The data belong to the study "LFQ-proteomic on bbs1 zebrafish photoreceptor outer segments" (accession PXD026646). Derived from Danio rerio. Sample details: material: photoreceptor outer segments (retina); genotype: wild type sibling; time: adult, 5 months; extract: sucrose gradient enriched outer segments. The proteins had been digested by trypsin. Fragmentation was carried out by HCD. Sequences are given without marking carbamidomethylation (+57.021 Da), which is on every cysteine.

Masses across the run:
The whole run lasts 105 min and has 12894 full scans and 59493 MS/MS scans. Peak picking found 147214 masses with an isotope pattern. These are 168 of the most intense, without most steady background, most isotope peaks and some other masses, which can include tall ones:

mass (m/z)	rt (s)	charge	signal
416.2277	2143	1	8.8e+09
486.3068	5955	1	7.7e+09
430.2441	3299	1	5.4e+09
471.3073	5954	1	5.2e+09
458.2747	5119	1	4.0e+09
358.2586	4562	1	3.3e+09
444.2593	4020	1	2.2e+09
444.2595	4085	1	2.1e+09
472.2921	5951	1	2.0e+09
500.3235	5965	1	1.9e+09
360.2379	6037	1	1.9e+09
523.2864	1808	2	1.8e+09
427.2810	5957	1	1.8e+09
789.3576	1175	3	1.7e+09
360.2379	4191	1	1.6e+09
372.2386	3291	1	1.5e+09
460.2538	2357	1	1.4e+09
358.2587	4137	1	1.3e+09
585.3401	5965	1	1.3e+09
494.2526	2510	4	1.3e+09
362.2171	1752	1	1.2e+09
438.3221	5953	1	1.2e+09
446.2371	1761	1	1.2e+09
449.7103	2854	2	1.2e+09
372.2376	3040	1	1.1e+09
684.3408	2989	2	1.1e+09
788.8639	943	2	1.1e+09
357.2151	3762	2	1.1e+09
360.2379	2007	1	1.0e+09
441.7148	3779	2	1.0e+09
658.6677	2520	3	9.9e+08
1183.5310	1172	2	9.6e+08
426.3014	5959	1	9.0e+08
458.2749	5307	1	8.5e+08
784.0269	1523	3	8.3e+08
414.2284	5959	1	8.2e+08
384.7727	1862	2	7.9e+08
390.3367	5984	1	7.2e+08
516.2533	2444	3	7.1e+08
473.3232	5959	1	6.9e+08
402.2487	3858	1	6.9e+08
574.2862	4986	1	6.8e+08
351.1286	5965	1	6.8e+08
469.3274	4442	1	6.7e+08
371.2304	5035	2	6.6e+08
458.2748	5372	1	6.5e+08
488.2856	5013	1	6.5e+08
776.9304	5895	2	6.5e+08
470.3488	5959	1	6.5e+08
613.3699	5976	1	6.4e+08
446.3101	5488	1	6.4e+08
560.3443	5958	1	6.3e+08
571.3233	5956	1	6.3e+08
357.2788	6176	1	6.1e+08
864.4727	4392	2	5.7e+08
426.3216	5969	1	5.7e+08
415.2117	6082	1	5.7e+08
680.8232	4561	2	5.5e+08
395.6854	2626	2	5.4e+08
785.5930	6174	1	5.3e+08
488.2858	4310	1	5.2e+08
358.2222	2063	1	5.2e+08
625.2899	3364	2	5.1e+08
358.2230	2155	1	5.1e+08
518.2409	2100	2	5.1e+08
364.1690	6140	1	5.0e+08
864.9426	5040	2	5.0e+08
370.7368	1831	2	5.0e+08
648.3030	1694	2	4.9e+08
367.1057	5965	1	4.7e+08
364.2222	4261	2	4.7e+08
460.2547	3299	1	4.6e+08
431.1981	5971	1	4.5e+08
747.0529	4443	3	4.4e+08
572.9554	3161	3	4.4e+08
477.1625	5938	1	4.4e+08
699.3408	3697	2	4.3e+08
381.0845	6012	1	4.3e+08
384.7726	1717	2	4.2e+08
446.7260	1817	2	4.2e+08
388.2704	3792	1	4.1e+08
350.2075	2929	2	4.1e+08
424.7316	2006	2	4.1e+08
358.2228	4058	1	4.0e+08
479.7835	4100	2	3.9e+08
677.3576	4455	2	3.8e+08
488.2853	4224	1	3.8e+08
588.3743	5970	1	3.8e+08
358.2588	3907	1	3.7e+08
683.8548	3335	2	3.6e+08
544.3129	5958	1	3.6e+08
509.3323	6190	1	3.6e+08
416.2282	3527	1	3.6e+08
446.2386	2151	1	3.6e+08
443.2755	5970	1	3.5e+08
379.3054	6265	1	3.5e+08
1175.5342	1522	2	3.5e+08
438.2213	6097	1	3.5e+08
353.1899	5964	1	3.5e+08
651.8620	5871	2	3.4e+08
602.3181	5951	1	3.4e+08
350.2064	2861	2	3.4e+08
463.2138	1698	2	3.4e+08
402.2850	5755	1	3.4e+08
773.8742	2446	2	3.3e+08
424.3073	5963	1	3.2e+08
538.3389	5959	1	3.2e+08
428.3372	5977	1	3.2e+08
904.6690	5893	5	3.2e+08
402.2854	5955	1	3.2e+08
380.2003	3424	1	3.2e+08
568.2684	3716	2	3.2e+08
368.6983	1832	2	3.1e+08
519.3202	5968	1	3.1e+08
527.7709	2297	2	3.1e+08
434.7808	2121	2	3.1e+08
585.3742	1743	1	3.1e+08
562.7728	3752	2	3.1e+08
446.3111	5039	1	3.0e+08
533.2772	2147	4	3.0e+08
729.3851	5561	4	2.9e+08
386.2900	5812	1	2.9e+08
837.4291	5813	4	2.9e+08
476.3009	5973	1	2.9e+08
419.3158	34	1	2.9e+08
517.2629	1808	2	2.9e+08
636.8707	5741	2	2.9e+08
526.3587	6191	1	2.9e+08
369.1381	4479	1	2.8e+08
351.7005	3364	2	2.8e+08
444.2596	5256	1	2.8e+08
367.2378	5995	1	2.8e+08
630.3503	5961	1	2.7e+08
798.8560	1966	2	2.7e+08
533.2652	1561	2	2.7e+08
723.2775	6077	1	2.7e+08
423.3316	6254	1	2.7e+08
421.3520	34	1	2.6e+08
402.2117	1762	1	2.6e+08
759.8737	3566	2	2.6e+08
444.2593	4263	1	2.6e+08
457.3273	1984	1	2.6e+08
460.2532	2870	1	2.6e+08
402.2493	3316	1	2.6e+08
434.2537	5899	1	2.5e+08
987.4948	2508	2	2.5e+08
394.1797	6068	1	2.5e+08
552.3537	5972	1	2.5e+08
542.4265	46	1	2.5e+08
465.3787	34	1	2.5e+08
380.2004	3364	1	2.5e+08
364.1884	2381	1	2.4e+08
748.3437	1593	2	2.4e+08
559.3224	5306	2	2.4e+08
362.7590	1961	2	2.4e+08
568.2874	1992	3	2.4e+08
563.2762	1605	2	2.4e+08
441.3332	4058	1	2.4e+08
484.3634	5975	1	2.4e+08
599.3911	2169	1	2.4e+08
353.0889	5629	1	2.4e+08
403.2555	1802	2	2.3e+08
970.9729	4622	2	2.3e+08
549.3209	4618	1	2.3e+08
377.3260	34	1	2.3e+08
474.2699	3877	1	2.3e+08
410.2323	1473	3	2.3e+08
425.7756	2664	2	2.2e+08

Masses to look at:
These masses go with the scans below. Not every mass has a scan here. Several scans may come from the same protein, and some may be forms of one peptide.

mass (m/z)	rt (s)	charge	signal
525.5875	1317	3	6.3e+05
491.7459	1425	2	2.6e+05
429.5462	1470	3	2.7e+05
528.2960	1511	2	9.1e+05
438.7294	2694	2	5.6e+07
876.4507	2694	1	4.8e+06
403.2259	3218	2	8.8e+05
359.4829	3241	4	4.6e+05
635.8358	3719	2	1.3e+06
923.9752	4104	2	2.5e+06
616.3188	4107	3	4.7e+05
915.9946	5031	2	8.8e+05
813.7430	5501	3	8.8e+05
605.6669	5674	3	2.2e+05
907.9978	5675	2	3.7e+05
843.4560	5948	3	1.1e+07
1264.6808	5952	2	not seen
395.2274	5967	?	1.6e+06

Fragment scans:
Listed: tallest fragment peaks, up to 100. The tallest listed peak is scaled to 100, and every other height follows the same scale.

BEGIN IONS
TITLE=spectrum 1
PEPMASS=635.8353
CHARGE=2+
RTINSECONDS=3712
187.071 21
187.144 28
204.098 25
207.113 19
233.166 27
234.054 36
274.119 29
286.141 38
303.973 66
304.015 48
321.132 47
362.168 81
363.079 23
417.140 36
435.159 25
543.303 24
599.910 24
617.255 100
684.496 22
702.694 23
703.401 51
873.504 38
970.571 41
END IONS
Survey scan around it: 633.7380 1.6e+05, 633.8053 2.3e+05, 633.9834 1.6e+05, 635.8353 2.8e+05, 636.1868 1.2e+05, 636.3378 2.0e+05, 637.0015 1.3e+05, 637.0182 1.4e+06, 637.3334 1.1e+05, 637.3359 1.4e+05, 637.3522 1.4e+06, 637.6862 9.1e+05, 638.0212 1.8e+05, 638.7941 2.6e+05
Best hit: GENPGLSIGDIAK - good
From: High mobility group box 1b (hmgb1b, X1WFI9)
Peak annotations:
y7	703.401
y10	970.571
y9	873.504
b2	187.071

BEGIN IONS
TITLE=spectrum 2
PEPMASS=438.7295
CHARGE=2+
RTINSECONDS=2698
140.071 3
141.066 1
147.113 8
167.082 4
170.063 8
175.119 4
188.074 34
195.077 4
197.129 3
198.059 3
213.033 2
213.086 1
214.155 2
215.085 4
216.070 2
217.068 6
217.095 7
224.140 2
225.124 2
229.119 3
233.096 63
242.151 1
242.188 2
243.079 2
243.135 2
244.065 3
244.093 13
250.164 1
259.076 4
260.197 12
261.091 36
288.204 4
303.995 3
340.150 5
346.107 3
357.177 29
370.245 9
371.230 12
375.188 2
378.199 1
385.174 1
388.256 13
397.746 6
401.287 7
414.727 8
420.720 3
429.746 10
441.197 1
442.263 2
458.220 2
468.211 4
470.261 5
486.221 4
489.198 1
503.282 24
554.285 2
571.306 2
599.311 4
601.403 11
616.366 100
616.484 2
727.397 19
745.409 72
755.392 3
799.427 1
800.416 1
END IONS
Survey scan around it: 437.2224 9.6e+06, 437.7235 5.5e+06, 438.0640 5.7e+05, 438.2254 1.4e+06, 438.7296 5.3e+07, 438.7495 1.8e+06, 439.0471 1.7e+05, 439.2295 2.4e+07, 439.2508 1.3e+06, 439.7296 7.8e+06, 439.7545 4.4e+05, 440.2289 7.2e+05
Best hit: MELDQLK - firm
From: Guanine nucleotide-binding protein subunit gamma (gngt2b, E7F1F5)
Peak annotations:
y5	616.366
y6	745.409
a2	233.096
b2	261.091
int LDQ	357.177
y4	503.282
y6-H2O	727.397
y3	388.256
int DQ	244.093
y2	260.197
y3-NH3	371.230
y3-H2O	370.245
y1	147.113
int LDQL	470.261
int ELDQ	486.221
int LD	229.119
y2-H2O	242.188
int EL-H2O	225.124
int EL	243.135
b2-H2O	243.079
int QL-CO	214.155
int QL	242.151
b4	489.198

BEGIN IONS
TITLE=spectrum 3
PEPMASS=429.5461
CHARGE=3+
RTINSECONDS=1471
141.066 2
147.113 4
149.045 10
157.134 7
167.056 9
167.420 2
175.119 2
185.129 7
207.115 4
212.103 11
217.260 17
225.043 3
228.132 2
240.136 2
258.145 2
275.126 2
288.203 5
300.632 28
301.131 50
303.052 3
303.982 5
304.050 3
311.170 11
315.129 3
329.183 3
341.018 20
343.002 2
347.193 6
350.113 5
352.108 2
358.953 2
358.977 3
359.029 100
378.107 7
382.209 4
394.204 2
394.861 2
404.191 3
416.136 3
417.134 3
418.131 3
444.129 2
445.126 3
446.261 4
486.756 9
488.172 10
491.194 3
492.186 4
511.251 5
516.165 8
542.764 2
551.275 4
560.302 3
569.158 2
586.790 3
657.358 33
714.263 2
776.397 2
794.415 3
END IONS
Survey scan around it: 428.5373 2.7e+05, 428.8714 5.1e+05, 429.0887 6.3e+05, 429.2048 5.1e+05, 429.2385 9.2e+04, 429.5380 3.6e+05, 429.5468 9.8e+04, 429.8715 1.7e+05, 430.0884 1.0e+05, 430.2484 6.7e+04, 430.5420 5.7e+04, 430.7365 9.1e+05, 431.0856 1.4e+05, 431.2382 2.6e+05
Best hit: NAEFDRHELR - good
From: MAGUK p55 subfamily member 2b isoform X1 (mpp2b, A0A8M2B2Q1)
Peak annotations:
y7++	486.756
y5-NH3++	347.193
y2	288.203
y8++	551.275
y9++	586.790
b3	315.129
y1	175.119
y8-NH3++	542.764

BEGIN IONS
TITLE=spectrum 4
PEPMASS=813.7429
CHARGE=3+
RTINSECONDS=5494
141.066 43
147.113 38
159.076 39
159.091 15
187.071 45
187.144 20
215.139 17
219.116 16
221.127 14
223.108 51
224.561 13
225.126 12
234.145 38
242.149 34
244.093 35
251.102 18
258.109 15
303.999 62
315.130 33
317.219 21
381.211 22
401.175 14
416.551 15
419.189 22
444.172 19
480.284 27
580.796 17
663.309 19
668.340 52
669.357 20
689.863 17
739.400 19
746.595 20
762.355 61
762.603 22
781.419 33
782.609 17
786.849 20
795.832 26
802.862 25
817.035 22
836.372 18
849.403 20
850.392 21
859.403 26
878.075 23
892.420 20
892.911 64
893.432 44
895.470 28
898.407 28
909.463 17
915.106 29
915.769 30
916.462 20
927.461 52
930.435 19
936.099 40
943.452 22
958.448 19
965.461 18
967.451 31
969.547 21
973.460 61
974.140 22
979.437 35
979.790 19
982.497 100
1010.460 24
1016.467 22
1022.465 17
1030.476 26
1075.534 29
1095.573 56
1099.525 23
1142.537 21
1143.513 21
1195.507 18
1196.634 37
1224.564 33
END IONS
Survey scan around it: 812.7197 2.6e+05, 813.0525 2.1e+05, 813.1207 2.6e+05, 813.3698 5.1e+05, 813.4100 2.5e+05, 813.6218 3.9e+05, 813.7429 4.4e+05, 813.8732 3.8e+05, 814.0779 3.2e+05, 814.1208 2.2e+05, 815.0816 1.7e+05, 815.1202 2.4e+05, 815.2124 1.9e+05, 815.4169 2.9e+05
Best hit: LQPHEFQGGTFTISNLGMYGIK as its M+1 isotope - good
From: Acetyltransferase component of pyruvate dehydrogenase complex (dlat, Q804C3)
Peak annotations:
y9	982.497
y18-NH3++	973.460
y10	1095.573
y6	668.340
y1	147.113
y11	1196.634
b2	242.149
b11-H2O	1224.564
y7	781.419
y8	895.470
y4	480.284
y3	317.219
b12-H2O++	663.309
y9-NH3	965.461
b2-NH3	225.126

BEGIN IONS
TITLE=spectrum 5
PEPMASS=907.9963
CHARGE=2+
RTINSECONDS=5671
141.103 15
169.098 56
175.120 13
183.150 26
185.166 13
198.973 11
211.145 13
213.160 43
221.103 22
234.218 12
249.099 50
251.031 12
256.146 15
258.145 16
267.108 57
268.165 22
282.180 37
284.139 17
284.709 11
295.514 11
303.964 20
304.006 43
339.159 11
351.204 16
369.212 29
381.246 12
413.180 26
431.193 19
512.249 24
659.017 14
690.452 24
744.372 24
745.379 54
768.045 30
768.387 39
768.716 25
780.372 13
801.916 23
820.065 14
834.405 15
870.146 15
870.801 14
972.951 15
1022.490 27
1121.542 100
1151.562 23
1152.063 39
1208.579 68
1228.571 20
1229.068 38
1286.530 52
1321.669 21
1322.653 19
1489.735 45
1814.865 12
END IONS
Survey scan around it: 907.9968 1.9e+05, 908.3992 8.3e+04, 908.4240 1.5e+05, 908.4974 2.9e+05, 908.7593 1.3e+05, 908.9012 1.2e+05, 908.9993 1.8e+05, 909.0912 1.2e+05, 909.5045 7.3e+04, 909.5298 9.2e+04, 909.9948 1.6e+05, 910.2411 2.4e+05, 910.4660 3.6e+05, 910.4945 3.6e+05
Best hit: VLLPALSPTMTMGTVQR - good
From: Acetyltransferase component of pyruvate dehydrogenase complex (dlat, Q804C3)
Peak annotations:
y10	1121.542
y11	1208.579
y14++	745.379
y14	1489.735
b2	213.160
int LPA	282.180
int PALS	369.212
y15++	801.916
y12	1321.669
int PTMT	431.193
int GTV	258.145
a2	185.166
y1	175.120

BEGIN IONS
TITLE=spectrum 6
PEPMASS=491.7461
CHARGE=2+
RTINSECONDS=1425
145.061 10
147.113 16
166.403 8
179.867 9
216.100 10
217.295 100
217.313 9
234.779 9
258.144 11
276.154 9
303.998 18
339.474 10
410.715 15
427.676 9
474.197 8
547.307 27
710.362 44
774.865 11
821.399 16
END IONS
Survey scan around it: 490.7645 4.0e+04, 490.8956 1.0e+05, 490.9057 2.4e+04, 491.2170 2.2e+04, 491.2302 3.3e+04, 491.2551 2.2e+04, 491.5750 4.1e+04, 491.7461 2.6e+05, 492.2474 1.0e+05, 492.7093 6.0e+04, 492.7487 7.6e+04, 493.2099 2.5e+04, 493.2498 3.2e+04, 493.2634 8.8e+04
Best hit: GSQYGTLEK - good
From: Protein kinase C and casein kinase substrate in neurons protein 3 isoform X1 (pacsin3, A0AC58FY42)
Peak annotations:
y6	710.362
y5	547.307
y1	147.113
y7-NH3	821.399
y7-H2O++	410.715
y2-H2O	258.144
b2	145.061
int SQ	216.100
y2	276.154

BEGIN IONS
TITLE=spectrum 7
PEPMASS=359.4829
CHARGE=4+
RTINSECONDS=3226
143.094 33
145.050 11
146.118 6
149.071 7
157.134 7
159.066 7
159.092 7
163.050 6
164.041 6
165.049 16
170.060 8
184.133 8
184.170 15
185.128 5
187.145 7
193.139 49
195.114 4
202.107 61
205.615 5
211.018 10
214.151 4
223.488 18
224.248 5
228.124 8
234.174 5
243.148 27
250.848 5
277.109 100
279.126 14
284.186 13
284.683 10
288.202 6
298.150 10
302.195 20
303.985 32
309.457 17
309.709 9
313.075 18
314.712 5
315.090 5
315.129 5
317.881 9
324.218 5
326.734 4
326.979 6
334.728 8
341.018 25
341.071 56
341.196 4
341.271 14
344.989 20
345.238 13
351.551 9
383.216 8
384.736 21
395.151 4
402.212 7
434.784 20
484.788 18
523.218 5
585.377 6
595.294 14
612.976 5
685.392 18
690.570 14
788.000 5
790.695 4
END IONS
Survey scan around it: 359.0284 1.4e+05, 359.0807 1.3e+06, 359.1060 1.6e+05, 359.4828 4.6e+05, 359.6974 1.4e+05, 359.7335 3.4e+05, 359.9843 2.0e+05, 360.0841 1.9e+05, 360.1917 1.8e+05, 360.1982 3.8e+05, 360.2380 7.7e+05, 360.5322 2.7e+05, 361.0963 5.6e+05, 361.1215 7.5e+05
Best hit: unidentified

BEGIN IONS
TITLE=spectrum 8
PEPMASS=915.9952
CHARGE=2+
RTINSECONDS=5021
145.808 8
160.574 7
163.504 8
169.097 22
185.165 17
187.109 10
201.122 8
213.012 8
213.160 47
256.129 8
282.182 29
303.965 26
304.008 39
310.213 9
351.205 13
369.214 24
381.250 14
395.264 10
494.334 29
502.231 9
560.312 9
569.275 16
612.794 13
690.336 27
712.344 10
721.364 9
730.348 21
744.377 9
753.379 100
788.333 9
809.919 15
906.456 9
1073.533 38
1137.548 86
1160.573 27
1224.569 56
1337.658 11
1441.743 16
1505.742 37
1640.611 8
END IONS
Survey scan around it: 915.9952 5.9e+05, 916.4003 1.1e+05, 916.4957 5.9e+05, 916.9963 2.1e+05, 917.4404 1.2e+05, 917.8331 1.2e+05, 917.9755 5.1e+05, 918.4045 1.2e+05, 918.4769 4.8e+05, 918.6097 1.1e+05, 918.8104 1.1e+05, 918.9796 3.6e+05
Best hit: VLLPALSPTMTM(ox)GTVQR - tentative or VLLPALSPTM(ox)TMGTVQR - tentative
From: Acetyltransferase component of pyruvate dehydrogenase complex (dlat, Q804C3)
Peak annotations, assuming the first:
y14++	753.379
y10	1137.548
y11	1224.569
b2	213.160
y14	1505.742
int LPA	282.182
b5	494.334
y11-CH4SO	1160.573
int PALS	369.214
int PA	169.097
a2	185.165
y10++	569.275
y14-CH4SO	1441.743
y15++	809.919
y11++	612.794
y12	1337.658
int LLPA	395.264
y14-H2O++	744.377
y5	560.312
int LS	201.122

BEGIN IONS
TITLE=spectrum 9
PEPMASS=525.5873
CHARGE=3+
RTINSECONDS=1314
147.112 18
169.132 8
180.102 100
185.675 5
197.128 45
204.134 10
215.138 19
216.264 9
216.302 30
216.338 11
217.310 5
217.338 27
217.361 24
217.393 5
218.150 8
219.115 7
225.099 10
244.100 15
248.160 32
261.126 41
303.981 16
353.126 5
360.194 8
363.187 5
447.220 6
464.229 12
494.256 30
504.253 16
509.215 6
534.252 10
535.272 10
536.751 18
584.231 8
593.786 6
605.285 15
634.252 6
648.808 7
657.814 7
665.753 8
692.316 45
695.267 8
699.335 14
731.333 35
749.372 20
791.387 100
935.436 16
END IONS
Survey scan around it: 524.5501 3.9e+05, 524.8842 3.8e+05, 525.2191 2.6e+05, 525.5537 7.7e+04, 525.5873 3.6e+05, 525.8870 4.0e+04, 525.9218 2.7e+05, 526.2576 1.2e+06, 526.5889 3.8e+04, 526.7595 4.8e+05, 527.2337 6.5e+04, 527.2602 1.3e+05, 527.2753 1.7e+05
Best hit: LM(ox)ELHGEGGSTSAAAK - good
From: Small ribosomal subunit protein eS1 (rps3a, Q6PBY1)
Peak annotations:
b2-CH4SO	197.128
b2	261.126
y15++	731.333
y9	749.372
y1	147.112
y12++	536.751
parent-CH4SO+++	504.253
y11	935.436
y15-CH4SO++	699.335
y2	218.150
y14++	657.814
y14-H2O++	648.808

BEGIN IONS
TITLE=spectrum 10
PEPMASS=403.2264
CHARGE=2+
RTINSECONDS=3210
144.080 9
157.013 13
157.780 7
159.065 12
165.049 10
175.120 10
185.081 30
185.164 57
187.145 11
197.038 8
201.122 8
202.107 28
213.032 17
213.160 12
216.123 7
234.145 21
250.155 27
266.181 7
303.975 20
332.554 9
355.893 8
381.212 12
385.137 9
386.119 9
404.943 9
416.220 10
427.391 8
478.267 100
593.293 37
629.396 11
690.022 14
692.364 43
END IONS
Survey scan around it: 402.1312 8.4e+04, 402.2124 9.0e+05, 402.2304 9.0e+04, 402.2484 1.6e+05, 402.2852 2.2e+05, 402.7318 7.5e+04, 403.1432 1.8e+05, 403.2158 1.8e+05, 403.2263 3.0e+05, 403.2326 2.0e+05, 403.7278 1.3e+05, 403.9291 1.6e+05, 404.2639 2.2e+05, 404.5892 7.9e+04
Best hit: IVDPFSK - firm
From: Small ribosomal subunit protein eS1 (rps3a, Q6PBY1)
Peak annotations:
y4	478.267
a2	185.164
y6	692.364
y5	593.293
y2	234.145
b2	213.160
y3	381.212

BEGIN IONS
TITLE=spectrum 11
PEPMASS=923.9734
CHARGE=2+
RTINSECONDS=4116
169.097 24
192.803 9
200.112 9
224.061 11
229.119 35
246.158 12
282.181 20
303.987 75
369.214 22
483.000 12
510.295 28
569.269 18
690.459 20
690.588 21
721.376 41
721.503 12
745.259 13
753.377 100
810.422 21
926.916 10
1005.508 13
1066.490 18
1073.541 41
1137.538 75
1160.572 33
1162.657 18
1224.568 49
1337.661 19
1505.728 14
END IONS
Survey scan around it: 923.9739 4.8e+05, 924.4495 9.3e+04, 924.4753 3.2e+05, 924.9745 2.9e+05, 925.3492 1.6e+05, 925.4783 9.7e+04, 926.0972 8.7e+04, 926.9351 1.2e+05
Best hit: VELPALSPTM(ox)QM(ox)GTIAR - good
From: Acetyltransferase component of pyruvate dehydrogenase complex (dlat, Q804C3)
Peak annotations:
y14++	753.377
y10	1137.538
y11	1224.568
y10-CH4SO	1073.541
y14-CH4SO++	721.376
b2	229.119
y11-CH4SO	1160.572
b5	510.295
int PA	169.097
int PALS	369.214
int LPA	282.181
y12	1337.661
y10++	569.269
y14	1505.728
y2	246.158

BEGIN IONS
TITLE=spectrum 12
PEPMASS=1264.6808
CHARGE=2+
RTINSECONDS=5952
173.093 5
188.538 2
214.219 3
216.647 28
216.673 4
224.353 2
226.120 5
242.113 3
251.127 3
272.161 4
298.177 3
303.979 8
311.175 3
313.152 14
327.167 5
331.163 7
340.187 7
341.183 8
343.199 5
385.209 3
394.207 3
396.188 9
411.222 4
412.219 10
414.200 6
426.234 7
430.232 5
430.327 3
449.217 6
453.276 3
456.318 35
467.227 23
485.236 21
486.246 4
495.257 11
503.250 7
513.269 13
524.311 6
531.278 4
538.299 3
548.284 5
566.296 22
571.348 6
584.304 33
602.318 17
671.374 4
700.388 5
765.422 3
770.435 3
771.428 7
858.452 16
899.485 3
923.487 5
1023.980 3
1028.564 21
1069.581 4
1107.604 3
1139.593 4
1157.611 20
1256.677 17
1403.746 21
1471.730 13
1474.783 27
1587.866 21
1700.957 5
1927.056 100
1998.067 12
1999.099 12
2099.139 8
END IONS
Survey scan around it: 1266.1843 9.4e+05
Best hit: TAVSATAPEIIAFVEGLSAEDPLVK - firm
From: Guanine nucleotide-binding protein subunit gamma (gngt2b, E7F1F5)
Peak annotations:
y18	1927.056
y4	456.318
b7-H2O	584.304
y14	1474.783
y13	1403.746
y10	1028.564
y15	1587.866
y11	1157.611
b7	602.318
y12	1256.677
y8	858.452
b6-H2O	513.269
y19	1998.067
b5-H2O	412.219
y20	2099.139
b4-H2O	341.183
int PEI	340.187
y7	771.428
int SATA	331.163
y5	571.348
int PEIIA	524.311
b5	430.232
b10-H2O	923.487
b2	173.093
y6	700.388
y16	1700.957
b6	531.278
int APEI	411.222
int PEIIAF	671.374
b3	272.161
y11-H2O	1139.593
b12-H2O	1107.604
int PEII	453.276

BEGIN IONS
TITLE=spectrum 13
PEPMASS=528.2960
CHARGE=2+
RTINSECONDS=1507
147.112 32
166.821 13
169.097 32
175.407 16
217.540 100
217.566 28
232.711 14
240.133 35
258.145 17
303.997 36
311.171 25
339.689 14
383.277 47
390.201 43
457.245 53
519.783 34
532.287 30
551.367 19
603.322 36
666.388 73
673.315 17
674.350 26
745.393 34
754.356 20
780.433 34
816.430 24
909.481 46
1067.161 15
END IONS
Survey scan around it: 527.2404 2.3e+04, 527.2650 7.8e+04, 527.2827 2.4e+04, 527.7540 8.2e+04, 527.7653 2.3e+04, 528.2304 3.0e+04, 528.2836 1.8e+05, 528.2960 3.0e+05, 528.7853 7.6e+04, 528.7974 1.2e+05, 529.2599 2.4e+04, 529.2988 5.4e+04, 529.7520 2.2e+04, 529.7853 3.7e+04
Best hit: RLLPADNEK - firm
From: Acetyltransferase component of pyruvate dehydrogenase complex (dlat, Q804C3)
Peak annotations:
b6	666.388
b3	383.277
b8	909.481
y3	390.201
parent-NH3++	519.783
b7	780.433
y1	147.112
b5	551.367
y2-H2O	258.145
y6	673.315

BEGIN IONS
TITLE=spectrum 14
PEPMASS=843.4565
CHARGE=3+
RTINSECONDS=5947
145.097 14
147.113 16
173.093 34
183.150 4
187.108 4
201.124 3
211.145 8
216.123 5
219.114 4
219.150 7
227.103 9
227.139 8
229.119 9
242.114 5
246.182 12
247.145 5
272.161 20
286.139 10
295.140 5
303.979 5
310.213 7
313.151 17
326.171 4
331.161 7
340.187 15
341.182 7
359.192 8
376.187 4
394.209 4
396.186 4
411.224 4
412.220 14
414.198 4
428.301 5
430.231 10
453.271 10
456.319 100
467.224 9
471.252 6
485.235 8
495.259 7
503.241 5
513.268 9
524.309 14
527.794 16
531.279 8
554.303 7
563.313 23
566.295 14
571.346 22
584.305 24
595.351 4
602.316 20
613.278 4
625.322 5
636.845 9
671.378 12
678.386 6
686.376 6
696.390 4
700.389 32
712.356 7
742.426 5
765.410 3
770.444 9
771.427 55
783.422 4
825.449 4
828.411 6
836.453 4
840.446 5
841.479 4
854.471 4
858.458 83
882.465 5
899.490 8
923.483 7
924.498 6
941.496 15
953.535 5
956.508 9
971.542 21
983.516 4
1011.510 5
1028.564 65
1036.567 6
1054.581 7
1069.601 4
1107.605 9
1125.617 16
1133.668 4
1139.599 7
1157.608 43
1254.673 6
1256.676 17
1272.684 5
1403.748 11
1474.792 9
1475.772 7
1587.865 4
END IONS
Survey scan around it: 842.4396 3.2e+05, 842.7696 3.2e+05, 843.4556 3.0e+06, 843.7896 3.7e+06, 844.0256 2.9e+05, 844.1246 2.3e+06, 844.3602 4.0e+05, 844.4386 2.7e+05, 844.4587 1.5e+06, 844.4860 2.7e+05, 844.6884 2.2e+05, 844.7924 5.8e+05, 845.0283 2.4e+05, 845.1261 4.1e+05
The same neutral mass as scan 12, at another charge and at about the same time. The peaks in common include that scan's y7, y8, y10, y11, y12, y13, y14 and y15.
Best hit: TAVSATAPEIIAFVEGLSAEDPLVK - firm
From: Guanine nucleotide-binding protein subunit gamma (gngt2b, E7F1F5)
Peak annotations:
y4	456.319
y8	858.458
y10	1028.564
y7	771.427
y11	1157.608
b2	173.093
y6	700.389
b7-H2O	584.305
y5	571.346
y9	971.542
b7	602.316
b3	272.161
y12	1256.676
b12	1125.617
y1	147.113
b10	941.496
int PEI	340.187
int PEIIA	524.309
a2	145.097
b5-H2O	412.220
y2	246.182
int PEIIAF	671.378
y13	1403.748
int VEG	286.139
int PEII	453.271
b5	430.231
b6-H2O	513.268
int PE	227.103
int VE	229.119
b12-H2O	1107.605
y14	1474.792
int PL	211.145
b6	531.279
b4	359.192
b10-H2O	923.483
int PLV	310.213
b11	1054.581
b4-H2O	341.182
y11-H2O	1139.599
int SATA	331.161
int FV-CO	219.150
b9	828.411
b13-H2O	1254.673
b11-H2O	1036.567
int FV	247.145
b13	1272.684
y8-H2O	840.446
y9-H2O	953.535
int APEI	411.224
int FVE	376.187
int PL-CO	183.150
y15	1587.865
int AF	219.114
int DPL	326.171
int VS	187.108
int LS	201.124

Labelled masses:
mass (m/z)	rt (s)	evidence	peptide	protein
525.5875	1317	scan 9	LM(ox)ELHGEGGSTSAAAK	rps3a
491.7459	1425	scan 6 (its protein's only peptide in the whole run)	GSQYGTLEK	pacsin3 (rests on one peptide)
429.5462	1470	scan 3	NAEFDRHELR	mpp2b
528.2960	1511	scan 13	RLLPADNEK	dlat
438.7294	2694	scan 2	MELDQLK	gngt2b
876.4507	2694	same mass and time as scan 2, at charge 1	MELDQLK	gngt2b
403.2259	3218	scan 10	IVDPFSK	rps3a
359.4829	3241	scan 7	unassigned	-
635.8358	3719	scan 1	GENPGLSIGDIAK	hmgb1b
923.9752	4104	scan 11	VELPALSPTM(ox)QM(ox)GTIAR	dlat
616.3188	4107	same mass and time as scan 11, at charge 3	VELPALSPTM(ox)QM(ox)GTIAR	dlat
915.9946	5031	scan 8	VLLPALSPTMTM(ox)GTVQR (site uncertain)	dlat
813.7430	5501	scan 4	LQPHEFQGGTFTISNLGMYGIK as its M+1 isotope	dlat
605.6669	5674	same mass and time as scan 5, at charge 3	VLLPALSPTMTMGTVQR	dlat
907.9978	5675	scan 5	VLLPALSPTMTMGTVQR	dlat
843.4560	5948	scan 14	TAVSATAPEIIAFVEGLSAEDPLVK	gngt2b
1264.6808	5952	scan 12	TAVSATAPEIIAFVEGLSAEDPLVK	gngt2b
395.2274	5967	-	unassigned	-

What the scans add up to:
- Scans 2, 12 and 14: 2 peptides of Guanine nucleotide-binding protein subunit gamma (gngt2b, E7F1F5). These scans cover residues 13-19 and 27-51 of its 69 residues.
- Scans 4, 5, 8, 11 and 13: 4 peptides of Acetyltransferase component of pyruvate dehydrogenase complex (dlat, Q804C3). These scans cover residues 95-111, 221-237, 558-579 and 601-609 of its 652 residues.
- Scans 9 and 10: 2 peptides of Small ribosomal subunit protein eS1 (rps3a, Q6PBY1). These scans cover residues 21-27 and 228-243 of its 267 residues.